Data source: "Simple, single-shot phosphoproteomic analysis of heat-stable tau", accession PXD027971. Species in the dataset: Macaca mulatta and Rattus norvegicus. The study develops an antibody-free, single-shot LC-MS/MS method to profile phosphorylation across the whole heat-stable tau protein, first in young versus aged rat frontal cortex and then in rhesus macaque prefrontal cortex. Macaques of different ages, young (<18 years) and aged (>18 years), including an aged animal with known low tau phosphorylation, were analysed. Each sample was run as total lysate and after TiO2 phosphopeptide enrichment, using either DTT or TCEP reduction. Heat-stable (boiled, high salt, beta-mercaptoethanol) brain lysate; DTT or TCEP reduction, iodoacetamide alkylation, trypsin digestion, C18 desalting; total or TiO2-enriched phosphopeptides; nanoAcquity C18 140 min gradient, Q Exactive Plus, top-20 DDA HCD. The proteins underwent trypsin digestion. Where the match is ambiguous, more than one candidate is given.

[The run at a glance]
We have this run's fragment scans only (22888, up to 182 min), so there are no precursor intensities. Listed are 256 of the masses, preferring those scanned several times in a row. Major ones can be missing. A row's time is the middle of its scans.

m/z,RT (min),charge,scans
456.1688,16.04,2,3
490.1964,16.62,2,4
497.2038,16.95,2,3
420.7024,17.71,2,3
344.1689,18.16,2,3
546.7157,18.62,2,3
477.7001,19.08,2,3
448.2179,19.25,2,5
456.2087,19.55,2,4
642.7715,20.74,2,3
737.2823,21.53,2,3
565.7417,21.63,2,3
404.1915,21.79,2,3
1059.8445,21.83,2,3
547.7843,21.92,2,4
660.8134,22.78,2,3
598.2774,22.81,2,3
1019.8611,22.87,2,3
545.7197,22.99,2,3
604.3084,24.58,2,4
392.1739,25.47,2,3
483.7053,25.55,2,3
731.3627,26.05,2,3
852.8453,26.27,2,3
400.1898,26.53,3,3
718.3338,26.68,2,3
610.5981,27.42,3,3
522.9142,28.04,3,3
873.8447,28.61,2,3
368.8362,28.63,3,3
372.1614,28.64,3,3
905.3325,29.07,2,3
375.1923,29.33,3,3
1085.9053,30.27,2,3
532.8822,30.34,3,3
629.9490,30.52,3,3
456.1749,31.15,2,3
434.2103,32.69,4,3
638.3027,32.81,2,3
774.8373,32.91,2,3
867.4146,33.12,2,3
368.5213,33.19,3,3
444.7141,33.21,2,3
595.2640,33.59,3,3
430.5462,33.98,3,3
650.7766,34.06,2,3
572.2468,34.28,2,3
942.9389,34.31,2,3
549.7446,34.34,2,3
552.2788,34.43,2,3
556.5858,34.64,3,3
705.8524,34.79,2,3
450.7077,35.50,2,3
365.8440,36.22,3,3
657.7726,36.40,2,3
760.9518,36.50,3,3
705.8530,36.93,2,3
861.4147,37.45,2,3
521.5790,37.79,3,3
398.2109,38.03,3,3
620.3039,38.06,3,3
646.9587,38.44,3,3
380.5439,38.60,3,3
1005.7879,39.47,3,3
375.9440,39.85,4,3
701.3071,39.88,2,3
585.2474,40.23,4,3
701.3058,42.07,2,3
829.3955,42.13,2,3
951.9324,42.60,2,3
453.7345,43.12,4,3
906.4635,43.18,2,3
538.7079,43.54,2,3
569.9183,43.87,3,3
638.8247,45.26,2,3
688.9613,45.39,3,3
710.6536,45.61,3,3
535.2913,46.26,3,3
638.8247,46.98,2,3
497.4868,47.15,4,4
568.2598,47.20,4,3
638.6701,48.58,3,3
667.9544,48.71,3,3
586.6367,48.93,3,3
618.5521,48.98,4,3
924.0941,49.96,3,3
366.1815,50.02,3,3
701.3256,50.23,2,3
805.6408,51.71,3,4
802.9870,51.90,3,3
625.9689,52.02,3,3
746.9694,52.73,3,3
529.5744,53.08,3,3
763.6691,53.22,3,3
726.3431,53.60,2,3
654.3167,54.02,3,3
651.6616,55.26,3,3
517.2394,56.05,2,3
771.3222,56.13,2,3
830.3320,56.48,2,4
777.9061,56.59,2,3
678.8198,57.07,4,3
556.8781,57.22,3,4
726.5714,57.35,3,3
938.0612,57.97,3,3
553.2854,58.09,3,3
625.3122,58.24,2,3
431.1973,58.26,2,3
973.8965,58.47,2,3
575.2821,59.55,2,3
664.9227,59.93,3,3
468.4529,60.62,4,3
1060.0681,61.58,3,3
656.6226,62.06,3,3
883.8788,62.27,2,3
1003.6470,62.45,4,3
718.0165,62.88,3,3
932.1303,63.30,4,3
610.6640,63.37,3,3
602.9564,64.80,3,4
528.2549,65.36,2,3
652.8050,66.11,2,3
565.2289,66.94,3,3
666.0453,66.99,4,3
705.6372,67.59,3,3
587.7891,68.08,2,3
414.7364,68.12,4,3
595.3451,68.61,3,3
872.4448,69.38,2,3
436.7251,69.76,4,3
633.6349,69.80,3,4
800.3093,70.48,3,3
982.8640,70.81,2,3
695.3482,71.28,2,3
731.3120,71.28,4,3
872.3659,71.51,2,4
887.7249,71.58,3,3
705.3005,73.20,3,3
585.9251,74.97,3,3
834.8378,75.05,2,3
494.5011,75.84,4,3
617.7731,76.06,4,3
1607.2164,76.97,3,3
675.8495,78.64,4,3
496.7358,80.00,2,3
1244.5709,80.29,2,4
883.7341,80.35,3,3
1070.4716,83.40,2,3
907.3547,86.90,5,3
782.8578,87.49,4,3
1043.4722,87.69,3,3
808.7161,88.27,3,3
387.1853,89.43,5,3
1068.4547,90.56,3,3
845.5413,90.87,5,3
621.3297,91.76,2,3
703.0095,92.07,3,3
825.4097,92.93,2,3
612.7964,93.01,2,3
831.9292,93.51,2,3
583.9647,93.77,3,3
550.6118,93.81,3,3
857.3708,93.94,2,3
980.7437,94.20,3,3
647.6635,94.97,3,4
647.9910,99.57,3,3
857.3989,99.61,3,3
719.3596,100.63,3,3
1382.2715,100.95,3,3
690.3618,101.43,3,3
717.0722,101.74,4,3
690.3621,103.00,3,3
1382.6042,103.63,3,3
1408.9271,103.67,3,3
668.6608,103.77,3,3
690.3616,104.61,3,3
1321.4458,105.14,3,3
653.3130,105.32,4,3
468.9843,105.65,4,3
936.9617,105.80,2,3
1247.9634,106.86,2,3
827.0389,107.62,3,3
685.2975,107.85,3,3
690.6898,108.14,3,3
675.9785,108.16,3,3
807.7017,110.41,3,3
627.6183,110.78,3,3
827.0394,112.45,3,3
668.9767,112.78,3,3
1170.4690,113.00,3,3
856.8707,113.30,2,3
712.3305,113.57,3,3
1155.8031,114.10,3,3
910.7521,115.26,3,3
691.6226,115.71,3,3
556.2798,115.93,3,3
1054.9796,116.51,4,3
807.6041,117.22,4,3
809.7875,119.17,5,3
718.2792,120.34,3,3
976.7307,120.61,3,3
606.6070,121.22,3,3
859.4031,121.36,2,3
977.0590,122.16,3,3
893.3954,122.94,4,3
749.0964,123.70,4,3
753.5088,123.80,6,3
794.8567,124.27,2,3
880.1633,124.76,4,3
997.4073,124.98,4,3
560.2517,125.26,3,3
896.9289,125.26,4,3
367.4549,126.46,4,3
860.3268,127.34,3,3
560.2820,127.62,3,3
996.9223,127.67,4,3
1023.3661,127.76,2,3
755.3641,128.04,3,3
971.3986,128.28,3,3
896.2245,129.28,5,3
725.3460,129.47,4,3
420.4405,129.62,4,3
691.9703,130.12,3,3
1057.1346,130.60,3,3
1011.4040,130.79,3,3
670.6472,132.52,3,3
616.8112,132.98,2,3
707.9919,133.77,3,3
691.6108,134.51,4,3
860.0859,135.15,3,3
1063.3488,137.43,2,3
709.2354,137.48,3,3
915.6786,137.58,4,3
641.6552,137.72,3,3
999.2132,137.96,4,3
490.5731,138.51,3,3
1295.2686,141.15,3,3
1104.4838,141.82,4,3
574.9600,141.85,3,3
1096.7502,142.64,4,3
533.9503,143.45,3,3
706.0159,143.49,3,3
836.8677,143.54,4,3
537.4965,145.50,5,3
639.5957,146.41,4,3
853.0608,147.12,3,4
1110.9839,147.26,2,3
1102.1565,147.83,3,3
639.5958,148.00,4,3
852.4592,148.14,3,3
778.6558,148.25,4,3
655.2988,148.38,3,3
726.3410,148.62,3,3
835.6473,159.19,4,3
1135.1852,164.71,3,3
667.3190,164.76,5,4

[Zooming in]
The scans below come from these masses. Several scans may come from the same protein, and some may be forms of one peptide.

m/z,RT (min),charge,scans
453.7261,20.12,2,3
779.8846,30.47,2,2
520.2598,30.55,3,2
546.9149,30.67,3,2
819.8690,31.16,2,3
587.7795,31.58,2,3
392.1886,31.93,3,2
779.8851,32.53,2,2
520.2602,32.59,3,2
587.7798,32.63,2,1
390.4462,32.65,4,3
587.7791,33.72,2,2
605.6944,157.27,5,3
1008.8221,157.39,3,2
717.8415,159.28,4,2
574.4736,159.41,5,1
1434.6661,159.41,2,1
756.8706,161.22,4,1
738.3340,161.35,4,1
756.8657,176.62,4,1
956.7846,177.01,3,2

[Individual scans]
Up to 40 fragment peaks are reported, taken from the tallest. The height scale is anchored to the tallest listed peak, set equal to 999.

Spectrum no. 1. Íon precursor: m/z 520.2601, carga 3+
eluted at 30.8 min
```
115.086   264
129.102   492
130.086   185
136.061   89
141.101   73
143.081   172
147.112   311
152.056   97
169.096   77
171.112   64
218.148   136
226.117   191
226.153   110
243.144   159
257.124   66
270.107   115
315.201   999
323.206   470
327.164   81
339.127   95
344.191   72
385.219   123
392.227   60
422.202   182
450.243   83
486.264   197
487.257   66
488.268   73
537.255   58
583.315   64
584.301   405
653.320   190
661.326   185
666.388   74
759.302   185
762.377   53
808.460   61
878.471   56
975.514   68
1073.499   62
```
Ions assigned:
147.11 → y1
218.15 → y2
315.20 → y3
584.30 → y6
1073.50 → y10
537.26 → y10^2
143.08 → b2
257.12 → b3
385.22 → b4
486.26 → b5
583.32 → b6
808.46 → b8
129.10 → y1-H2O
130.09 → y1-NH3
653.32 → y7-H3PO4
327.16 → y7-H3PO4^2
878.47 → y9-H3PO4
975.51 → y10-H3PO4
488.27 → y10-H3PO4^2
115.09 → a2
141.10 → PA-CO internal
169.10 → PA internal
226.15 → PK internal
243.14 → NK internal
270.11 → PGD internal
323.21 → PPK internal
344.19 → NKT internal
Match: AANKTPPKS[+79.9663]PGDPAK [0.99]
Protein: Tubulin polymerization-promoting protein (Tppp, D3ZQL7, Rattus norvegicus)

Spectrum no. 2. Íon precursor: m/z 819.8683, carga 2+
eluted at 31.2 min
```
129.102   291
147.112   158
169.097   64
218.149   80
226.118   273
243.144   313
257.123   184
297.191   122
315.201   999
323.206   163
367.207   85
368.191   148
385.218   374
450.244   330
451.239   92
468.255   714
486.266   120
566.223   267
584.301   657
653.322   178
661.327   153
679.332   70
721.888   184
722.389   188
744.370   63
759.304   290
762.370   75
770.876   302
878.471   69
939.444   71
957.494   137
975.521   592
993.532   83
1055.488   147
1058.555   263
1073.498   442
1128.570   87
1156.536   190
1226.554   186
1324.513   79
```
Against scan 1, the neutral mass is about 79.96 Da heavier. The peaks in common include that scan's b3, b4, y1, y2, y3, y6 and y10.
Ions assigned:
147.11 → y1
218.15 → y2
315.20 → y3
584.30 → y6
1073.50 → y10
257.12 → b3
385.22 → b4
129.10 → y1-H2O
297.19 → y3-H2O
653.32 → y7-H3PO4
878.47 → y9-H3PO4
975.52 → y10-H3PO4
1055.49 → y10-H2O
1156.54 → y11-H3PO4
367.21 → b4-H2O
368.19 → b4-NH3
468.26 → b5-H3PO4
1226.55 → b12-H3PO4
770.88 → parent-H3PO4^2
169.10 → PA internal
243.14 → NK internal
323.21 → PPK internal
Match: AANKT[+79.9663]PPKS[+79.9663]PGDPAK [0.99]
Protein: Tubulin polymerization-promoting protein (Tppp, D3ZQL7, Rattus norvegicus)

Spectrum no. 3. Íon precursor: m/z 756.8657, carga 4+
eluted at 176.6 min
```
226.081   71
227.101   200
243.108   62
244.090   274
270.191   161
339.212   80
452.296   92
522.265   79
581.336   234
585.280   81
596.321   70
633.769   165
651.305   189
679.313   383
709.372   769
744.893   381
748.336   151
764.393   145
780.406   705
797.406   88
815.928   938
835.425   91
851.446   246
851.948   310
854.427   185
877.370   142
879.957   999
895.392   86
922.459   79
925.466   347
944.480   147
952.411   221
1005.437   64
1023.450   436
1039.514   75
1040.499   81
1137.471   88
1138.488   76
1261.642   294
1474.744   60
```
Ions assigned:
596.32 → y10^2
709.37 → y12^2
744.89 → y13^2
780.41 → y14^2
815.93 → y15^2
851.45 → y16^2
879.96 → y17^2
944.48 → y18^2
270.19 → b2
679.31 → b5
895.39 → b7
952.41 → b8
1023.45 → b9
633.77 → b11^2
339.21 → b3-H3PO4
452.30 → b4-H3PO4
581.34 → b5-H3PO4
748.34 → b6-H2O
797.41 → b7-H3PO4
877.37 → b7-H2O
854.43 → b8-H3PO4
925.47 → b9-H3PO4
1005.44 → b9-H2O
1039.51 → b10-H3PO4
226.08 → NE-H2O internal
227.10 → PE internal
243.11 → GAN internal
244.09 → NE internal
851.95 → y16^2+i
Match: RLS[+79.9663]LESEGANEGAAAAPELSALEEAFRR [0.99]
Protein: Tubulin polymerization-promoting protein (Tppp, D3ZQL7, Rattus norvegicus)

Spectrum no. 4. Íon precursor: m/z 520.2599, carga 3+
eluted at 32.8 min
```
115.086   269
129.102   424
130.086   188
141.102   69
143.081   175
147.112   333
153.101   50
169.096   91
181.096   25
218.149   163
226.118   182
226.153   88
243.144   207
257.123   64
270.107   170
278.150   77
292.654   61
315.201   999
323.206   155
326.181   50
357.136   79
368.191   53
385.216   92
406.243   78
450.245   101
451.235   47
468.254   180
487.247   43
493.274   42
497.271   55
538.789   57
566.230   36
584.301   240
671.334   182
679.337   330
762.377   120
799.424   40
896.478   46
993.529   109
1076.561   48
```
The same precursor as scan 1, but 2 min later. A modification may sit on another residue here, which would move the fragments between the two sites. The peaks in common include that scan's b2, b3, b4, y1, y2, y3 and y6.
Ions assigned:
147.11 → y1
218.15 → y2
315.20 → y3
487.25 → y5
584.30 → y6
292.65 → y6^2
671.33 → y7
799.42 → y8
896.48 → y9
993.53 → y10
497.27 → y10^2
143.08 → b2
257.12 → b3
385.22 → b4
566.23 → b5
129.10 → y1-H2O
130.09 → y1-NH3
1076.56 → y11-H3PO4
538.79 → y11-H3PO4^2
368.19 → b4-NH3
468.25 → b5-H3PO4
115.09 → a2
141.10 → PA-CO internal
169.10 → PA internal
226.15 → PK internal
243.14 → NK internal
270.11 → PGD internal
323.21 → PPK internal
357.14 → SPGD internal
Match: AANKT[+79.9663]PPKSPGDPAK [0.99]
Protein: Tubulin polymerization-promoting protein (Tppp, D3ZQL7, Rattus norvegicus)

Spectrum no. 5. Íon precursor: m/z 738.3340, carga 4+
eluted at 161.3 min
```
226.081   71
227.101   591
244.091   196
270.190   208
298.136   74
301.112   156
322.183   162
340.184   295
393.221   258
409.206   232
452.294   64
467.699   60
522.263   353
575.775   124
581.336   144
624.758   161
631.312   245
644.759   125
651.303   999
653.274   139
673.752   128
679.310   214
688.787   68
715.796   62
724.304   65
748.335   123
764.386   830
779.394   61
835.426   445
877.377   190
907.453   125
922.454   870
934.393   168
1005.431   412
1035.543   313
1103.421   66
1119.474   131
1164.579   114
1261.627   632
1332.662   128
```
Ions assigned:
322.18 → y2
393.22 → y3
522.26 → y4
651.30 → y5
764.39 → y6
835.43 → y7
922.45 → y8
1035.54 → y9
1164.58 → y10
1261.63 → y11
631.31 → y11^2
1332.66 → y12
270.19 → b2
679.31 → b5
1103.42 → b9
673.75 → b11^2
409.21 → y7-H2O^2
452.29 → b4-H3PO4
581.34 → b5-H3PO4
748.34 → b6-H3PO4
877.38 → b7-H3PO4
934.39 → b8-H3PO4
467.70 → b8-H3PO4^2
1005.43 → b9-H3PO4
1119.47 → b10-H3PO4
624.76 → b11-H3PO4^2
653.27 → b12-H3PO4^2
688.79 → b13-H3PO4^2
724.30 → b14-H3PO4^2
226.08 → NE-H2O internal
227.10 → PE internal
244.09 → NE internal
298.14 → APE internal
301.11 → NEG internal
340.18 → PEL internal
Match: RLS[+79.9663]LES[+79.9663]EGANEGAAAAPELSALEEAFR selected as M+2 [0.99]
Protein: Tubulin polymerization-promoting protein (Tppp, D3ZQL7, Rattus norvegicus)

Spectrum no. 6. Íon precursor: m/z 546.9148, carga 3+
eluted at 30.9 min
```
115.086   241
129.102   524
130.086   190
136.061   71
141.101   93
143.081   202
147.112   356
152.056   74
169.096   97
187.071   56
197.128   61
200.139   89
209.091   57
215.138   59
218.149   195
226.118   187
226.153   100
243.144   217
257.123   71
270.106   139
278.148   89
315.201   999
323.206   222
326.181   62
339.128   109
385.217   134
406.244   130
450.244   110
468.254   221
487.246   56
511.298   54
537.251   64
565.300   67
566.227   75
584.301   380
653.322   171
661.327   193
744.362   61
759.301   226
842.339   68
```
Same neutral mass as scan 2, at another charge and at about the same time. Recurring here: that scan's b3, b4, y1, y2, y3 and y6.
Ions assigned:
147.11 → y1
218.15 → y2
315.20 → y3
487.25 → y5
584.30 → y6
537.25 → y10^2
143.08 → b2
257.12 → b3
385.22 → b4
566.23 → b5
129.10 → y1-H2O
130.09 → y1-NH3
200.14 → y2-H2O
653.32 → y7-H3PO4
468.25 → b5-H3PO4
115.09 → a2
141.10 → PA-CO internal
169.10 → PA internal
226.15 → PK internal
243.14 → NK internal
270.11 → PGD internal
323.21 → PPK internal
Match: AANKT[+79.9663]PPKS[+79.9663]PGDPAK [0.99]
Protein: Tubulin polymerization-promoting protein (Tppp, D3ZQL7, Rattus norvegicus)

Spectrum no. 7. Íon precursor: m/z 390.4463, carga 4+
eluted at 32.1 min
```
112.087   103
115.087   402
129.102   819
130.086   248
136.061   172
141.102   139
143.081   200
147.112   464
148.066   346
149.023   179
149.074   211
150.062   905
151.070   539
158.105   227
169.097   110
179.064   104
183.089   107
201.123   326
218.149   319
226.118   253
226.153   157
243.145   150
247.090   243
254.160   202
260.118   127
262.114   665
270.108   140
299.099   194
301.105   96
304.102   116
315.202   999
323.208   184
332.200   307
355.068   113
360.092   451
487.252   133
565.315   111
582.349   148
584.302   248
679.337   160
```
Same neutral mass as scan 4, in a different charge state. Recurring here: scan 4's b2, y1, y2, y3, y5 and y6.
Ions assigned:
147.11 → y1
218.15 → y2
315.20 → y3
158.11 → y3^2
487.25 → y5
584.30 → y6
143.08 → b2
129.10 → y1-H2O
130.09 → y1-NH3
201.12 → y2-NH3
115.09 → a2
270.11 → PGD internal
323.21 → PPK internal
Match: AANKT[+79.9663]PPKSPGDPAK [0.65]; AANKTPPKS[+79.9663]PGDPAK [0.35]
The doubt is over which residue is modified.
Protein: Tubulin polymerization-promoting protein (Tppp, D3ZQL7, Rattus norvegicus)

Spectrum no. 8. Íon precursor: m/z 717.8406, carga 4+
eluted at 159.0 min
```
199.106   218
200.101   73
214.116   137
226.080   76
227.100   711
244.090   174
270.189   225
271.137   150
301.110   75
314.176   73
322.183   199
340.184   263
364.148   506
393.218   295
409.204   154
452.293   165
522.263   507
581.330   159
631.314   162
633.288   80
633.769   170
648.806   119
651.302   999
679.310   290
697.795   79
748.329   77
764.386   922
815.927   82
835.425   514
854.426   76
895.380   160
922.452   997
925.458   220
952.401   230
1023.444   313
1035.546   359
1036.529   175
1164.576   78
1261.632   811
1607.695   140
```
Compared with scan 3, the neutral mass is about 156.10 Da lighter. The peaks in common include scan 3's b2, b5, b7, b8, b9 and b11^2. Moved by the same mass, divided by the ion's charge: scan 3's y12^2 to 631.31 (y11^2 here).
Ions assigned:
322.18 → y2
393.22 → y3
522.26 → y4
651.30 → y5
764.39 → y6
835.43 → y7
922.45 → y8
1035.55 → y9
1164.58 → y10
1261.63 → y11
631.31 → y11^2
270.19 → b2
679.31 → b5
895.38 → b7
952.40 → b8
1023.44 → b9
633.77 → b11^2
697.80 → b13^2
1607.70 → b16
633.29 → y5-H2O
409.20 → y7-H2O^2
452.29 → b4-H3PO4
581.33 → b5-H3PO4
748.33 → b6-H2O
854.43 → b8-H3PO4
925.46 → b9-H3PO4
648.81 → b13-H3PO4^2
199.11 → PE-CO internal
200.10 → GAA internal
214.12 → AAA internal
226.08 → NE-H2O internal
227.10 → PE internal
244.09 → NE internal
271.14 → GAAA internal
301.11 → NEG internal
340.18 → PEL internal
Match: RLS[+79.9663]LESEGANEGAAAAPELSALEEAFR [0.99]
Protein: Tubulin polymerization-promoting protein (Tppp, D3ZQL7, Rattus norvegicus)

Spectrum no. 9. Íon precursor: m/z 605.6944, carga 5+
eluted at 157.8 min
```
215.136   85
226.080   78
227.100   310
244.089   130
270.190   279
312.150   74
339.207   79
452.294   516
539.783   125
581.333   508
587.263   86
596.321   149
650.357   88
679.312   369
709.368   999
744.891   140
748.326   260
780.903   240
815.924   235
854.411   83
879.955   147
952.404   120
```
Same neutral mass as scan 3, at another charge, but 19 min earlier. Shared peaks include scan 3's b2, b5, b8, y10^2, y12^2, y13^2, y15^2 and y17^2.
Ions assigned:
539.78 → y9^2
596.32 → y10^2
709.37 → y12^2
744.89 → y13^2
815.92 → y15^2
879.96 → y17^2
270.19 → b2
679.31 → b5
952.40 → b8
339.21 → b3-H3PO4
452.29 → b4-H3PO4
581.33 → b5-H3PO4
748.33 → b6-H2O
226.08 → NE-H2O internal
227.10 → PE internal
244.09 → NE internal
Match: RLS[+79.9663]LESEGANEGAAAAPELSALEEAFRR [0.90]
Protein: Tubulin polymerization-promoting protein (Tppp, D3ZQL7, Rattus norvegicus)

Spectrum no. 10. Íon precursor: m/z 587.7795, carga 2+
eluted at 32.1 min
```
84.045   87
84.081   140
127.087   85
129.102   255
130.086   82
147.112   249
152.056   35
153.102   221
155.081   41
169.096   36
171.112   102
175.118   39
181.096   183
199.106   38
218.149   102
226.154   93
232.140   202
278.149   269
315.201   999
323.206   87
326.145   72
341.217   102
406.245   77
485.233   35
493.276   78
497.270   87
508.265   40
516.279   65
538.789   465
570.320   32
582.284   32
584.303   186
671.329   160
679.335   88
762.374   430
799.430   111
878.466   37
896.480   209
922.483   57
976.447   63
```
Relative to scan 4, this peptide measures about 384.21 Da lighter. The peaks in common include scan 4's y1, y2, y3, y6, y7, y8, y9 and y10^2.
Ions assigned:
147.11 → y1
218.15 → y2
315.20 → y3
584.30 → y6
671.33 → y7
799.43 → y8
896.48 → y9
497.27 → y10^2
129.10 → y1-H2O
130.09 → y1-NH3
878.47 → y9-H2O
181.10 → b2-H3PO4
278.15 → b3-H3PO4
406.25 → b4-H3PO4
493.28 → b5-H3PO4
762.37 → b8-H3PO4
538.79 → parent-H3PO4^2
127.09 → PG-CO internal
155.08 → PG internal
169.10 → PA internal
226.15 → PK internal
323.21 → PPK internal
582.28 → PKSPGD internal
84.08 → Imm-K-NH3
Match: T[+79.9663]PPKSPGDPAK [0.99]
Protein: Tubulin polymerization-promoting protein (Tppp, D3ZQL7, Rattus norvegicus)

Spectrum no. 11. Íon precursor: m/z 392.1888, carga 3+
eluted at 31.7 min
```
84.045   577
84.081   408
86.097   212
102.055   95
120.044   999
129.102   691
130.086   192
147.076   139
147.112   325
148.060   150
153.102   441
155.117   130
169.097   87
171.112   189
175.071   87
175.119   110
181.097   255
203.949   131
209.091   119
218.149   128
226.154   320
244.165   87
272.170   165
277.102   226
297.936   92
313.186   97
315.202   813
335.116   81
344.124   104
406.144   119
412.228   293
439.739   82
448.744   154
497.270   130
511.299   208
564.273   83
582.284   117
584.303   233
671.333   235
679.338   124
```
The same neutral mass as scan 10, in a different charge state and at about the same time. Recurring here: scan 10's y1, y2, y3, y6, y7 and y10^2.
Ions assigned:
147.11 → y1
218.15 → y2
315.20 → y3
584.30 → y6
671.33 → y7
448.74 → y9^2
497.27 → y10^2
129.10 → y1-H2O
130.09 → y1-NH3
439.74 → y9-H2O^2
181.10 → b2-H3PO4
313.19 → PKS internal
582.28 → PKSPGD internal
84.08 → Imm-K-NH3
Match: T[+79.9663]PPKSPGDPAK [0.99]
Protein: Tubulin polymerization-promoting protein (Tppp, D3ZQL7, Rattus norvegicus)

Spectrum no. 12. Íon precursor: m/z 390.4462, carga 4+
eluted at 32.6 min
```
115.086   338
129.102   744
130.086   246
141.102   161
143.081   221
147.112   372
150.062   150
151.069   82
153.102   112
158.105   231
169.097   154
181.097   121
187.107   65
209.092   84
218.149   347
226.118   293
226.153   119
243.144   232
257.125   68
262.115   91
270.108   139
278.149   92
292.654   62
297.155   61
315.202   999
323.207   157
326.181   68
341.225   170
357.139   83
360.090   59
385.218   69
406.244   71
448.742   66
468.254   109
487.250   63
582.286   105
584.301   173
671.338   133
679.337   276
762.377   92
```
Same neutral mass as scan 4, at another charge and at about the same time. Shared peaks include scan 4's b4, y1, y2, y3, y5, y6, y6^2 and y7.
Ions assigned:
147.11 → y1
218.15 → y2
315.20 → y3
158.11 → y3^2
487.25 → y5
584.30 → y6
292.65 → y6^2
671.34 → y7
448.74 → y9^2
143.08 → b2
257.13 → b3
385.22 → b4
129.10 → y1-H2O
130.09 → y1-NH3
468.25 → b5-H3PO4
115.09 → a2
141.10 → PA-CO internal
169.10 → PA internal
226.15 → PK internal
243.14 → NK internal
270.11 → PGD internal
323.21 → PPK internal
357.14 → SPGD internal
582.29 → PKSPGD internal
Match: AANKT[+79.9663]PPKSPGDPAK [0.98]
Protein: Tubulin polymerization-promoting protein (Tppp, D3ZQL7, Rattus norvegicus)

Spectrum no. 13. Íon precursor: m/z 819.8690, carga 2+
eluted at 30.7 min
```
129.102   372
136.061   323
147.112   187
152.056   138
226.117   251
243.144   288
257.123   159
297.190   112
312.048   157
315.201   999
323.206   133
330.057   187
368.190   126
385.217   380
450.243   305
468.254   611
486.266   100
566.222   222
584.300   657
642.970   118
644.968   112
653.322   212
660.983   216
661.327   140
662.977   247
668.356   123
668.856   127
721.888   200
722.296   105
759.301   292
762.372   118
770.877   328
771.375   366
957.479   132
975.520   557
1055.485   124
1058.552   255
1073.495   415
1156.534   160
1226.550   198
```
The same neutral mass as scan 6, at another charge and at about the same time. Shared peaks include that scan's b3, b4, y1, y3 and y6.
Ions assigned:
147.11 → y1
315.20 → y3
584.30 → y6
1073.50 → y10
257.12 → b3
385.22 → b4
129.10 → y1-H2O
297.19 → y3-H2O
653.32 → y7-H3PO4
975.52 → y10-H3PO4
1055.49 → y10-H2O
1156.53 → y11-H3PO4
368.19 → b4-NH3
468.25 → b5-H3PO4
1226.55 → b12-H3PO4
770.88 → parent-H3PO4^2
243.14 → NK internal
323.21 → PPK internal
771.38 → parent-H3PO4^2+i
Match: AANKT[+79.9663]PPKS[+79.9663]PGDPAK [0.99]
Protein: Tubulin polymerization-promoting protein (Tppp, D3ZQL7, Rattus norvegicus)

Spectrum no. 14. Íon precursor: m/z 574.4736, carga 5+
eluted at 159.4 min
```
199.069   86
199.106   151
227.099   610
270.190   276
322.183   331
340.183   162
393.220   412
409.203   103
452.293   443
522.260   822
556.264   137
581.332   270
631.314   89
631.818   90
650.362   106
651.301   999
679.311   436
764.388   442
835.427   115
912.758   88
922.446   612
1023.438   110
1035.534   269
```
The same neutral mass as scan 8, at another charge and at about the same time. Recurring here: that scan's y3, y4, y5, y6, y7, y8, y9 and y11^2.
Ions assigned:
322.18 → y2
393.22 → y3
522.26 → y4
651.30 → y5
764.39 → y6
835.43 → y7
922.45 → y8
1035.53 → y9
631.31 → y11^2
270.19 → b2
679.31 → b5
1023.44 → b9
452.29 → b4-H3PO4
581.33 → b5-H3PO4
199.11 → PE-CO internal
227.10 → PE internal
340.18 → PEL internal
631.82 → y11^2+i
Match: RLS[+79.9663]LESEGANEGAAAAPELSALEEAFR [0.98]
Protein: Tubulin polymerization-promoting protein (Tppp, D3ZQL7, Rattus norvegicus)

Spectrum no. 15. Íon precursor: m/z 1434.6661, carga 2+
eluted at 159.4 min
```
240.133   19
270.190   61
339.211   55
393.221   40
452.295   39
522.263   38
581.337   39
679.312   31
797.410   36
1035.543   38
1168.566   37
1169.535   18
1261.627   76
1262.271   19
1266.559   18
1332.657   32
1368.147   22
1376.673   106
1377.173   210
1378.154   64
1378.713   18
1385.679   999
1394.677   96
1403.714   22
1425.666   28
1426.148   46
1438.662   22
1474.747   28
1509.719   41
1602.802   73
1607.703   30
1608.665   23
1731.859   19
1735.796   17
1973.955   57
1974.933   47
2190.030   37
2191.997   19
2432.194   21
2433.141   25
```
The same neutral mass as scan 14, at another charge and at about the same time. Recurring here: that scan's b2, b5, y3, y4 and y9.
Ions assigned:
393.22 → y3
522.26 → y4
1035.54 → y9
1261.63 → y11
1332.66 → y12
1403.71 → y13
1474.75 → y14
1602.80 → y16
1731.86 → y17
1973.96 → y20
2190.03 → y22
2432.19 → y24
270.19 → b2
679.31 → b5
1266.56 → b11
1607.70 → b16
339.21 → b3-H3PO4
452.30 → b4-H3PO4
581.34 → b5-H3PO4
797.41 → b7-H3PO4
1168.57 → b11-H3PO4
1509.72 → b16-H3PO4
1735.80 → b18-H3PO4
1385.68 → parent-H3PO4^2
1425.67 → parent-H2O^2
1426.15 → parent-NH3^2
240.13 → AAP internal
Match: RLS[+79.9663]LESEGANEGAAAAPELSALEEAFR [0.90]
Protein: Tubulin polymerization-promoting protein (Tppp, D3ZQL7, Rattus norvegicus)

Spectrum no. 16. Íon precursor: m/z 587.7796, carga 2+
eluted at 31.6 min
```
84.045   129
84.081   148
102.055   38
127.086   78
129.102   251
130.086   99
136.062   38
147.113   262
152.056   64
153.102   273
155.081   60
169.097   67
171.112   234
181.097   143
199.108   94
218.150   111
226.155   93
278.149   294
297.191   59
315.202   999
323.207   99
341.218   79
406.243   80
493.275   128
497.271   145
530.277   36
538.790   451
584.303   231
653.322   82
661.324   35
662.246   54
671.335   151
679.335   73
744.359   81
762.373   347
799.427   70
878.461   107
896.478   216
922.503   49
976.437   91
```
Same neutral mass as scan 11, in a different charge state and at about the same time. The peaks in common include scan 11's y1, y2, y3, y6, y7 and y10^2.
Ions assigned:
147.11 → y1
218.15 → y2
315.20 → y3
584.30 → y6
671.34 → y7
799.43 → y8
896.48 → y9
497.27 → y10^2
129.10 → y1-H2O
130.09 → y1-NH3
297.19 → y3-H2O
653.32 → y7-H2O
181.10 → b2-H3PO4
278.15 → b3-H3PO4
406.24 → b4-H3PO4
493.28 → b5-H3PO4
762.37 → b8-H3PO4
538.79 → parent-H3PO4^2
127.09 → PG-CO internal
155.08 → PG internal
169.10 → PA internal
226.16 → PK internal
323.21 → PPK internal
84.08 → Imm-K-NH3
Match: T[+79.9663]PPKSPGDPAK [0.99]
Protein: Tubulin polymerization-promoting protein (Tppp, D3ZQL7, Rattus norvegicus)

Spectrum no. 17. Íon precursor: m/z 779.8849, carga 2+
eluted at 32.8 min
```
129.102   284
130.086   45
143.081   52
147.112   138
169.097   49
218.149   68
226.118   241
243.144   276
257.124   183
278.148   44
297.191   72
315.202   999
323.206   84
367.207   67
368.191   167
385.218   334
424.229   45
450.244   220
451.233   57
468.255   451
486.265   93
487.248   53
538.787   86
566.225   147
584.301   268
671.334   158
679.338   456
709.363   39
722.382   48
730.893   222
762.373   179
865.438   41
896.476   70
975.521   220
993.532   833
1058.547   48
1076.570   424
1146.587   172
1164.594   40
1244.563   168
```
The same neutral mass as scan 12, at another charge and at about the same time. The peaks in common include scan 12's b3, b4, y1, y2, y3, y5, y6 and y7.
Ions assigned:
147.11 → y1
218.15 → y2
315.20 → y3
487.25 → y5
584.30 → y6
671.33 → y7
896.48 → y9
993.53 → y10
143.08 → b2
257.12 → b3
385.22 → b4
566.23 → b5
1244.56 → b12
129.10 → y1-H2O
130.09 → y1-NH3
297.19 → y3-H2O
975.52 → y10-H2O
1076.57 → y11-H3PO4
538.79 → y11-H3PO4^2
367.21 → b4-H2O
368.19 → b4-NH3
468.26 → b5-H3PO4
1146.59 → b12-H3PO4
730.89 → parent-H3PO4^2
169.10 → PA internal
243.14 → NK internal
323.21 → PPK internal
Match: AANKT[+79.9663]PPKSPGDPAK [0.99]
Protein: Tubulin polymerization-promoting protein (Tppp, D3ZQL7, Rattus norvegicus)

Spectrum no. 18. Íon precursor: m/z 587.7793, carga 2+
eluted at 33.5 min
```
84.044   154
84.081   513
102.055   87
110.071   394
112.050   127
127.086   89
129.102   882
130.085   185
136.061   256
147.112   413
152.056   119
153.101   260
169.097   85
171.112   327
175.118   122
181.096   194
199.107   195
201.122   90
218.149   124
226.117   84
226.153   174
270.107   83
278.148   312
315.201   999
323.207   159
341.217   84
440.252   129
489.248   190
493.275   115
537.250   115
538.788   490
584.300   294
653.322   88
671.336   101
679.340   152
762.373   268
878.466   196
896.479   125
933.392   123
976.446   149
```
The same precursor as scan 10. A modification may sit on another residue here, which would move the fragments between the two sites. The peaks in common include scan 10's y1, y2, y3 and y6.
Ions assigned:
147.11 → y1
218.15 → y2
315.20 → y3
584.30 → y6
976.45 → y9
537.25 → y10^2
199.11 → b2
129.10 → y1-H2O
130.09 → y1-NH3
201.12 → y2-NH3
653.32 → y7-H3PO4
878.47 → y9-H3PO4
181.10 → b2-H2O
278.15 → b3-H2O
493.28 → b5-H3PO4
762.37 → b8-H3PO4
171.11 → a2
538.79 → parent-H3PO4^2
169.10 → PA internal
226.15 → PK internal
270.11 → PGD internal
323.21 → PPK internal
84.08 → Imm-K-NH3
Match: TPPKS[+79.9663]PGDPAK [0.95]
Protein: Tubulin polymerization-promoting protein (Tppp, D3ZQL7, Rattus norvegicus)

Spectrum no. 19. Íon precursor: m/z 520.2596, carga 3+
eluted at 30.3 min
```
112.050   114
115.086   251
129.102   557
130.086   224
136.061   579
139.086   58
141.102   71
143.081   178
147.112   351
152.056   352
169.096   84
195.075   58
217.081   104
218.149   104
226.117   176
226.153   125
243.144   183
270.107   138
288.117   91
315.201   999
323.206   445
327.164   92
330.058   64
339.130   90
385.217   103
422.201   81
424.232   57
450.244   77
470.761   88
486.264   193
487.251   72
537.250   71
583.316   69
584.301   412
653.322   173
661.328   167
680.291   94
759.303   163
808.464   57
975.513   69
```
Same precursor as scan 4, but 3 min earlier. A modification may sit on another residue here, which would move the fragments between the two sites. Recurring here: scan 4's b2, b4, y1, y2, y3, y5 and y6.
Ions assigned:
147.11 → y1
218.15 → y2
315.20 → y3
487.25 → y5
584.30 → y6
537.25 → y10^2
143.08 → b2
385.22 → b4
486.26 → b5
583.32 → b6
808.46 → b8
129.10 → y1-H2O
130.09 → y1-NH3
653.32 → y7-H3PO4
327.16 → y7-H3PO4^2
975.51 → y10-H3PO4
115.09 → a2
141.10 → PA-CO internal
169.10 → PA internal
226.15 → PK internal
243.14 → NK internal
270.11 → PGD internal
323.21 → PPK internal
Match: AANKTPPKS[+79.9663]PGDPAK [0.99]
Protein: Tubulin polymerization-promoting protein (Tppp, D3ZQL7, Rattus norvegicus)

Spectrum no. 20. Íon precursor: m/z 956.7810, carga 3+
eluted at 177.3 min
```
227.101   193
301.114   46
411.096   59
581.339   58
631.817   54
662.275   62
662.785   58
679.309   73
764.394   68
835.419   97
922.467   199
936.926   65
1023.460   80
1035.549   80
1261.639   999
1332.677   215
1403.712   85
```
The same neutral mass as scan 15, at another charge, but 18 min later. Recurring here: scan 15's b5, y9, y11, y12 and y13.
Ions assigned:
764.39 → y6
835.42 → y7
922.47 → y8
1035.55 → y9
1261.64 → y11
1332.68 → y12
1403.71 → y13
679.31 → b5
1023.46 → b9
662.28 → b12^2
581.34 → b5-H3PO4
227.10 → PE internal
301.11 → NEG internal
Match: RLS[+79.9663]LESEGANEGAAAAPELSALEEAFR [0.80]; RLSLES[+79.9663]EGANEGAAAAPELSALEEAFR [0.05]
The doubt is over which residue is modified.
Protein: Tubulin polymerization-promoting protein (Tppp, D3ZQL7, Rattus norvegicus)

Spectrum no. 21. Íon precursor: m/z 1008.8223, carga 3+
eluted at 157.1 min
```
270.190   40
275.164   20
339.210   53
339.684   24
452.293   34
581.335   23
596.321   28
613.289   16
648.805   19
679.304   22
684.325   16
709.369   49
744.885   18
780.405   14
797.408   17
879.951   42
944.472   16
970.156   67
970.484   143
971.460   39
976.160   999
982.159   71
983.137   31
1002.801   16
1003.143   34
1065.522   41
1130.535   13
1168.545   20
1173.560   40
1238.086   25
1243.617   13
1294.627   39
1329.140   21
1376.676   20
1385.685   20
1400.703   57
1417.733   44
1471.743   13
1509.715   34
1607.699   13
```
Same neutral mass as scan 9, at another charge. Recurring here: scan 9's b2, b5, y10^2, y12^2, y13^2 and y17^2.
Ions assigned:
275.16 → y4^2
339.68 → y5^2
596.32 → y10^2
1417.73 → y12
709.37 → y12^2
744.89 → y13^2
780.41 → y14^2
879.95 → y17^2
944.47 → y18^2
1065.52 → y21^2
1173.56 → y23^2
1238.09 → y24^2
1294.63 → y25^2
270.19 → b2
679.30 → b5
1607.70 → b16
1400.70 → y12-NH3
1471.74 → y13-NH3
1329.14 → y26-H3PO4^2
339.21 → b3-H3PO4
452.29 → b4-H3PO4
581.34 → b5-H3PO4
797.41 → b7-H3PO4
1168.55 → b11-H3PO4
613.29 → b12-H3PO4^2
648.81 → b13-H3PO4^2
684.33 → b14-H3PO4^2
1509.72 → b16-H3PO4
1376.68 → b27-H3PO4^2
1002.80 → parent-H2O^3
1003.14 → parent-NH3^3
Match: RLS[+79.9663]LESEGANEGAAAAPELSALEEAFRR [0.99]
Protein: Tubulin polymerization-promoting protein (Tppp, D3ZQL7, Rattus norvegicus)

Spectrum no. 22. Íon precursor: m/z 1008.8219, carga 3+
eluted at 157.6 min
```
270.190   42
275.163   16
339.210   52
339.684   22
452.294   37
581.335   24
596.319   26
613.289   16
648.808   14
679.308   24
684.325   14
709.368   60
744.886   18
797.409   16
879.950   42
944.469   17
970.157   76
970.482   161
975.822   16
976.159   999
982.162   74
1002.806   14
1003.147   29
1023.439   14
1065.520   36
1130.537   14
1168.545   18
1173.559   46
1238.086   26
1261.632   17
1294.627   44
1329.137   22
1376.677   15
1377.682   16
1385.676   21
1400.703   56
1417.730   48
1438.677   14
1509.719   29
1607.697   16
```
Same precursor as scan 21. Recurring here: that scan's y12^2, y13^2, y17^2, y18^2, y21^2, y23^2, y24^2 and y25^2.
Ions assigned:
275.16 → y4^2
339.68 → y5^2
596.32 → y10^2
1417.73 → y12
709.37 → y12^2
744.89 → y13^2
879.95 → y17^2
944.47 → y18^2
1065.52 → y21^2
1173.56 → y23^2
1238.09 → y24^2
1294.63 → y25^2
270.19 → b2
679.31 → b5
1023.44 → b9
1607.70 → b16
1400.70 → y12-NH3
1329.14 → y26-H3PO4^2
1385.68 → y27-H3PO4^2
339.21 → b3-H3PO4
452.29 → b4-H3PO4
581.34 → b5-H3PO4
797.41 → b7-H3PO4
1168.55 → b11-H3PO4
613.29 → b12-H3PO4^2
648.81 → b13-H3PO4^2
684.33 → b14-H3PO4^2
1438.68 → b15-H3PO4
1509.72 → b16-H3PO4
1376.68 → b27-H3PO4^2
1002.81 → parent-H2O^3
1003.15 → parent-H2O^3+i
Match: RLS[+79.9663]LESEGANEGAAAAPELSALEEAFRR [0.99]
Protein: Tubulin polymerization-promoting protein (Tppp, D3ZQL7, Rattus norvegicus)

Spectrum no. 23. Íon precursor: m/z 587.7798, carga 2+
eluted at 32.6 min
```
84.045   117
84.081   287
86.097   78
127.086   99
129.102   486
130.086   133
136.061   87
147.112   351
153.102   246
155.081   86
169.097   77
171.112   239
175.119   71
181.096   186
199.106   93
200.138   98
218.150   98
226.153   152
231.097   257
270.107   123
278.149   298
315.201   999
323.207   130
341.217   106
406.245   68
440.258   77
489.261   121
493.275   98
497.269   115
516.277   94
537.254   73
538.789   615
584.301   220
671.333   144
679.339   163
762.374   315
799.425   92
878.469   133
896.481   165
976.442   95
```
Same precursor as scan 16. The peaks in common include scan 16's y1, y2, y3, y6, y7, y8, y9 and y10^2.
Ions assigned:
147.11 → y1
218.15 → y2
315.20 → y3
584.30 → y6
671.33 → y7
799.43 → y8
896.48 → y9
497.27 → y10^2
129.10 → y1-H2O
130.09 → y1-NH3
200.14 → y2-H2O
878.47 → y9-H2O
181.10 → b2-H3PO4
278.15 → b3-H3PO4
406.25 → b4-H3PO4
493.28 → b5-H3PO4
762.37 → b8-H3PO4
538.79 → parent-H3PO4^2
127.09 → PG-CO internal
155.08 → PG internal
169.10 → PA internal
226.15 → PK internal
270.11 → PGD internal
323.21 → PPK internal
84.08 → Imm-K-NH3
Match: T[+79.9663]PPKSPGDPAK [0.99]
Protein: Tubulin polymerization-promoting protein (Tppp, D3ZQL7, Rattus norvegicus)

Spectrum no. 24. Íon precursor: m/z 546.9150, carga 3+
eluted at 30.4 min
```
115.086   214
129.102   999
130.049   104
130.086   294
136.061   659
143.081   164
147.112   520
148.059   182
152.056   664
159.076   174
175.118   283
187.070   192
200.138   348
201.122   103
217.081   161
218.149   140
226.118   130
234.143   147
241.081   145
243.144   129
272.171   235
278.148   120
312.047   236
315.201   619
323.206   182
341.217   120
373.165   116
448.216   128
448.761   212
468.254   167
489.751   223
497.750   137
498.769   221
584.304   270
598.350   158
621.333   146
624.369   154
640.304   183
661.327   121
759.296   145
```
The same neutral mass as scan 13, at another charge and at about the same time. Recurring here: scan 13's y1, y3 and y6.
Ions assigned:
147.11 → y1
218.15 → y2
315.20 → y3
584.30 → y6
143.08 → b2
129.10 → y1-H2O
130.09 → y1-NH3
200.14 → y2-H2O
201.12 → y2-NH3
468.25 → b5-H3PO4
115.09 → a2
323.21 → PPK internal
Match: AANKT[+79.9663]PPKS[+79.9663]PGDPAK [0.90]
Protein: Tubulin polymerization-promoting protein (Tppp, D3ZQL7, Rattus norvegicus)

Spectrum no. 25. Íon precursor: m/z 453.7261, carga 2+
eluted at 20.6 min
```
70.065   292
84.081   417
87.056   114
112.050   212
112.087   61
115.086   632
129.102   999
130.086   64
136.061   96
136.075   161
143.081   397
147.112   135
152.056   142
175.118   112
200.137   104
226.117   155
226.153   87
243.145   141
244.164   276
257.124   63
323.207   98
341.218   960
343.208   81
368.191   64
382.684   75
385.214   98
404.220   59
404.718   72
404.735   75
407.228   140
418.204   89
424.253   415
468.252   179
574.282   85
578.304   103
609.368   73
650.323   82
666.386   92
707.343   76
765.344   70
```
Relative to scan 17, the neutral mass is about 652.32 Da lighter. The peaks in common include that scan's b2, b3, b4 and y1. Moved by the same mass: that scan's y9 to 244.16 (y2 here), y10 to 341.22 (y3 here).
Ions assigned:
147.11 → y1
244.16 → y2
341.22 → y3
650.32 → y5
382.68 → y6^2
418.20 → y7^2
143.08 → b2
257.12 → b3
385.21 → b4
129.10 → y1-H2O
130.09 → y1-NH3
226.15 → y2-H2O
323.21 → y3-H2O
424.25 → y4-H3PO4
666.39 → y6-H3PO4
368.19 → b4-NH3
468.25 → b5-H3PO4
115.09 → a2
404.74 → parent-H3PO4^2
243.15 → NK internal
70.07 → Imm-P
84.08 → Imm-K-NH3
87.06 → Imm-N
Match: AANKT[+79.9663]PPK [0.99]
Protein: Tubulin polymerization-promoting protein (Tppp, D3ZQL7, Rattus norvegicus)

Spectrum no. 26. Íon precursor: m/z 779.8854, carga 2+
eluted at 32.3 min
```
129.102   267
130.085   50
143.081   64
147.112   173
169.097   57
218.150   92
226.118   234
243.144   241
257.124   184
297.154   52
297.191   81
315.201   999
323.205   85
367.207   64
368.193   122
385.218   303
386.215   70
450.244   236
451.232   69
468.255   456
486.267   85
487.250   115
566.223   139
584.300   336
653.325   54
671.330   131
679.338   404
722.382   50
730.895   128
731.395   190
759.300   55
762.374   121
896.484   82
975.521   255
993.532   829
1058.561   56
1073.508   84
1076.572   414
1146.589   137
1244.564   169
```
The same neutral mass as scan 12, at another charge and at about the same time. Shared peaks include scan 12's b3, b4, y1, y2, y3, y5, y6 and y7.
Ions assigned:
147.11 → y1
218.15 → y2
315.20 → y3
487.25 → y5
584.30 → y6
671.33 → y7
896.48 → y9
993.53 → y10
143.08 → b2
257.12 → b3
385.22 → b4
1244.56 → b12
129.10 → y1-H2O
130.09 → y1-NH3
297.19 → y3-H2O
653.33 → y7-H2O
975.52 → y10-H2O
1076.57 → y11-H3PO4
367.21 → b4-H2O
368.19 → b4-NH3
468.26 → b5-H3PO4
1146.59 → b12-H3PO4
730.90 → parent-H3PO4^2
169.10 → PA internal
243.14 → NK internal
323.21 → PPK internal
731.40 → parent-H3PO4^2+i
Match: AANKT[+79.9663]PPKSPGDPAK [0.98]
Protein: Tubulin polymerization-promoting protein (Tppp, D3ZQL7, Rattus norvegicus)

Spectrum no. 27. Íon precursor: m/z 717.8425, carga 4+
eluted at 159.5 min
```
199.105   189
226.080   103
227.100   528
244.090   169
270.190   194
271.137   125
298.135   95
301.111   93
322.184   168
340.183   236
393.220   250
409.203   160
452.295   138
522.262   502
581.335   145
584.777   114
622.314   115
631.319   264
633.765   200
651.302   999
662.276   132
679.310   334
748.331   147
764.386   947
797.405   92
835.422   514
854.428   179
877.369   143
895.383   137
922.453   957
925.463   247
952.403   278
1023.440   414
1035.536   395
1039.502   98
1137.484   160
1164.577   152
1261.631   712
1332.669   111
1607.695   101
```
Same precursor as scan 8. Shared peaks include that scan's y5, y6, y7, y8, y9, y10, y11 and y11^2.
Ions assigned:
322.18 → y2
393.22 → y3
522.26 → y4
651.30 → y5
764.39 → y6
835.42 → y7
922.45 → y8
1035.54 → y9
1164.58 → y10
1261.63 → y11
631.32 → y11^2
1332.67 → y12
270.19 → b2
679.31 → b5
895.38 → b7
952.40 → b8
1023.44 → b9
1137.48 → b10
633.77 → b11^2
662.28 → b12^2
1607.70 → b16
622.31 → y11-H2O^2
452.30 → b4-H3PO4
581.34 → b5-H3PO4
748.33 → b6-H2O
797.41 → b7-H3PO4
877.37 → b7-H2O
854.43 → b8-H3PO4
925.46 → b9-H3PO4
1039.50 → b10-H3PO4
584.78 → b11-H3PO4^2
199.11 → PE-CO internal
226.08 → NE-H2O internal
227.10 → PE internal
244.09 → NE internal
271.14 → GAAA internal
298.14 → APE internal
301.11 → NEG internal
340.18 → PEL internal
Match: RLS[+79.9663]LESEGANEGAAAAPELSALEEAFR [0.99]
Protein: Tubulin polymerization-promoting protein (Tppp, D3ZQL7, Rattus norvegicus)

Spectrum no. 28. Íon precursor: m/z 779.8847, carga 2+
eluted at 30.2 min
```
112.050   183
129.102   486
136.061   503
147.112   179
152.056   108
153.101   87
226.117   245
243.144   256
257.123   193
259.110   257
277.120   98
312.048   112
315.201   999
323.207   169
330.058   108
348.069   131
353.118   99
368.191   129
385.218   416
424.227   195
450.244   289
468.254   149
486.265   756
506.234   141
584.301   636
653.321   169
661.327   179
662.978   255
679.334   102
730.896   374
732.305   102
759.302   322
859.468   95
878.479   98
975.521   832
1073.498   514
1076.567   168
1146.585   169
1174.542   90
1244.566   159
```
Same precursor as scan 17, but 3 min earlier. A modification may sit on another residue here, which would move the fragments between the two sites. Recurring here: that scan's b3, b4, b12, y1, y3 and y6.
Ions assigned:
147.11 → y1
315.20 → y3
584.30 → y6
1073.50 → y10
1174.54 → y11
257.12 → b3
385.22 → b4
486.27 → b5
1244.57 → b12
129.10 → y1-H2O
653.32 → y7-H3PO4
975.52 → y10-H3PO4
1076.57 → y11-H3PO4
368.19 → b4-NH3
468.25 → b5-H2O
1146.59 → b12-H3PO4
730.90 → parent-H3PO4^2
243.14 → NK internal
323.21 → PPK internal
Match: AANKTPPKS[+79.9663]PGDPAK [0.99]
Protein: Tubulin polymerization-promoting protein (Tppp, D3ZQL7, Rattus norvegicus)

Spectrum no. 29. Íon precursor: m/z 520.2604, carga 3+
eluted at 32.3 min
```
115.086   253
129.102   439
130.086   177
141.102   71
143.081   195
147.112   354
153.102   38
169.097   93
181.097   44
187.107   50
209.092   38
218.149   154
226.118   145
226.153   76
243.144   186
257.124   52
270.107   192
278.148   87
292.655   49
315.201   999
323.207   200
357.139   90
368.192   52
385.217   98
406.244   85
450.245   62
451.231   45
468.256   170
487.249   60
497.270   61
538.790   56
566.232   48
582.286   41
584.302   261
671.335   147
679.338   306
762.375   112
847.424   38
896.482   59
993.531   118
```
The same precursor as scan 1, but 2 min later. A modification may sit on another residue here, which would move the fragments between the two sites. Recurring here: scan 1's b2, b3, b4, y1, y2, y3 and y6.
Ions assigned:
147.11 → y1
218.15 → y2
315.20 → y3
487.25 → y5
584.30 → y6
292.66 → y6^2
671.34 → y7
896.48 → y9
993.53 → y10
497.27 → y10^2
143.08 → b2
257.12 → b3
385.22 → b4
566.23 → b5
129.10 → y1-H2O
130.09 → y1-NH3
538.79 → y11-H3PO4^2
368.19 → b4-NH3
468.26 → b5-H3PO4
115.09 → a2
141.10 → PA-CO internal
169.10 → PA internal
226.15 → PK internal
243.14 → NK internal
270.11 → PGD internal
323.21 → PPK internal
357.14 → SPGD internal
582.29 → PKSPGD internal
Match: AANKT[+79.9663]PPKSPGDPAK [0.99]
Protein: Tubulin polymerization-promoting protein (Tppp, D3ZQL7, Rattus norvegicus)

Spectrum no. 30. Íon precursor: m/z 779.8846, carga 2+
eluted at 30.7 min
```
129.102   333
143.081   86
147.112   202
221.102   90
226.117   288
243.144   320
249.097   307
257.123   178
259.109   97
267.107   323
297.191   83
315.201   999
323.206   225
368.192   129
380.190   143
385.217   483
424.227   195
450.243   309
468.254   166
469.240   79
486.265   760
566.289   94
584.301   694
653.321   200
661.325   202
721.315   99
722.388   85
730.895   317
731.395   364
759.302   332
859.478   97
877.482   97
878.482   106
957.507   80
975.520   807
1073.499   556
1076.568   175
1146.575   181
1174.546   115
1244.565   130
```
The same precursor as scan 28. Shared peaks include that scan's b4, b5, b12, y1, y3, y6, y10 and y11.
Ions assigned:
147.11 → y1
315.20 → y3
584.30 → y6
1073.50 → y10
1174.55 → y11
143.08 → b2
257.12 → b3
385.22 → b4
486.27 → b5
1244.57 → b12
129.10 → y1-H2O
297.19 → y3-H2O
653.32 → y7-H3PO4
975.52 → y10-H3PO4
1076.57 → y11-H3PO4
368.19 → b4-NH3
468.25 → b5-H2O
469.24 → b5-NH3
566.29 → b6-NH3
877.48 → b9-H3PO4
1146.58 → b12-H3PO4
730.90 → parent-H3PO4^2
243.14 → NK internal
323.21 → PPK internal
731.40 → parent-H3PO4^2+i
878.48 → b9-H3PO4+i
Match: AANKTPPKS[+79.9663]PGDPAK [0.99]
Protein: Tubulin polymerization-promoting protein (Tppp, D3ZQL7, Rattus norvegicus)

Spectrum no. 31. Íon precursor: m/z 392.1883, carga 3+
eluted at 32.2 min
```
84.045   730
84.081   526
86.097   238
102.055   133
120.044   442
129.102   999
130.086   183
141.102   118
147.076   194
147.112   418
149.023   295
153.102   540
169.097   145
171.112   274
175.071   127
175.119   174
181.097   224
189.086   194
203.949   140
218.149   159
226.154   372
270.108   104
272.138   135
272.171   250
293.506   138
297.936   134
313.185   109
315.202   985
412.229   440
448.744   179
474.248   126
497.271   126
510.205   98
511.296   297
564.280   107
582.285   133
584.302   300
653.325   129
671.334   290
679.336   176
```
The same neutral mass as scan 18, in a different charge state. A modification may sit on another residue here, which would move the fragments between the two sites. The peaks in common include that scan's y1, y2, y3 and y6.
Ions assigned:
147.11 → y1
218.15 → y2
315.20 → y3
584.30 → y6
671.33 → y7
448.74 → y9^2
497.27 → y10^2
129.10 → y1-H2O
130.09 → y1-NH3
653.33 → y7-H2O
181.10 → b2-H3PO4
270.11 → PGD internal
313.19 → PKS internal
582.29 → PKSPGD internal
84.08 → Imm-K-NH3
Match: T[+79.9663]PPKSPGDPAK [0.99]
Protein: Tubulin polymerization-promoting protein (Tppp, D3ZQL7, Rattus norvegicus)

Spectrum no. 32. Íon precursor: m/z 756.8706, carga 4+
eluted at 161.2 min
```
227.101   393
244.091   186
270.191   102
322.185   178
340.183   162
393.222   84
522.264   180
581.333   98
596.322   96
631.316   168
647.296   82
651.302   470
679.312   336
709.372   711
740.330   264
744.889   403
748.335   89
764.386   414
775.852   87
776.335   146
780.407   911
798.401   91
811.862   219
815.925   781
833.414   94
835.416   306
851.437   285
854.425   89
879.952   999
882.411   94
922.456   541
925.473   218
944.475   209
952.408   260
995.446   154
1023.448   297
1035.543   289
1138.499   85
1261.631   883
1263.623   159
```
The same neutral mass as scan 21, at another charge, but 4 min later. Recurring here: scan 21's b2, b5, y10^2, y12^2, y13^2, y14^2, y17^2 and y18^2.
Ions assigned:
596.32 → y10^2
709.37 → y12^2
744.89 → y13^2
780.41 → y14^2
815.93 → y15^2
851.44 → y16^2
879.95 → y17^2
944.48 → y18^2
270.19 → b2
679.31 → b5
952.41 → b8
1023.45 → b9
581.33 → b5-H3PO4
748.34 → b6-H2O
854.43 → b8-H3PO4
925.47 → b9-H3PO4
995.45 → a9
227.10 → PE internal
244.09 → NE internal
340.18 → PEL internal
Match: RLS[+79.9663]LESEGANEGAAAAPELSALEEAFRR [0.90]
Protein: Tubulin polymerization-promoting protein (Tppp, D3ZQL7, Rattus norvegicus)

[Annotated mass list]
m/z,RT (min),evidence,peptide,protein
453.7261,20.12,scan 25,AANKT[+79.9663]PPK,Tppp
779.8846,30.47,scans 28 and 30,AANKTPPKS[+79.9663]PGDPAK,Tppp
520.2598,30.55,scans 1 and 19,AANKTPPKS[+79.9663]PGDPAK,Tppp
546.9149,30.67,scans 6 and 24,AANKT[+79.9663]PPKS[+79.9663]PGDPAK,Tppp
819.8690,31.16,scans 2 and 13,AANKT[+79.9663]PPKS[+79.9663]PGDPAK,Tppp
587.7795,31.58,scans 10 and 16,T[+79.9663]PPKSPGDPAK,Tppp
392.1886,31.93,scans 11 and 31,T[+79.9663]PPKSPGDPAK,Tppp
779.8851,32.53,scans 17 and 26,AANKT[+79.9663]PPKSPGDPAK,Tppp
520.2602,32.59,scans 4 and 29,AANKT[+79.9663]PPKSPGDPAK,Tppp
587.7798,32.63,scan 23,T[+79.9663]PPKSPGDPAK,Tppp
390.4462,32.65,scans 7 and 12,AANKT[+79.9663]PPKSPGDPAK,Tppp
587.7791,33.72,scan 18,TPPKS[+79.9663]PGDPAK,Tppp
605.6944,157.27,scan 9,RLS[+79.9663]LESEGANEGAAAAPELSALEEAFRR,Tppp
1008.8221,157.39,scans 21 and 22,RLS[+79.9663]LESEGANEGAAAAPELSALEEAFRR,Tppp
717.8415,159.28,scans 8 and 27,RLS[+79.9663]LESEGANEGAAAAPELSALEEAFR,Tppp
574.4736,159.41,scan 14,RLS[+79.9663]LESEGANEGAAAAPELSALEEAFR,Tppp
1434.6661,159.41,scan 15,RLS[+79.9663]LESEGANEGAAAAPELSALEEAFR,Tppp
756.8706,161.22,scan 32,RLS[+79.9663]LESEGANEGAAAAPELSALEEAFRR,Tppp
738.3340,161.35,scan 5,RLS[+79.9663]LES[+79.9663]EGANEGAAAAPELSALEEAFR selected as M+2,Tppp
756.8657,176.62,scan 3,RLS[+79.9663]LESEGANEGAAAAPELSALEEAFRR,Tppp
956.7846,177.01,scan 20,RLS[+79.9663]LESEGANEGAAAAPELSALEEAFR (site uncertain),Tppp

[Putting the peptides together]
- Scans 1, 2, 3, 4, 5, 6, 7, 8, 9, 10, 11, 12, 13, 14, 15, 16, 17, 18, 19, 20, 21, 22, 23, 24, 25, 26, 27, 28, 29, 30, 31 and 32: 5 peptides of Tubulin polymerization-promoting protein (Tppp, D3ZQL7, Rattus norvegicus). These scans cover residues 11-25 and 29-56 of its 218 residues.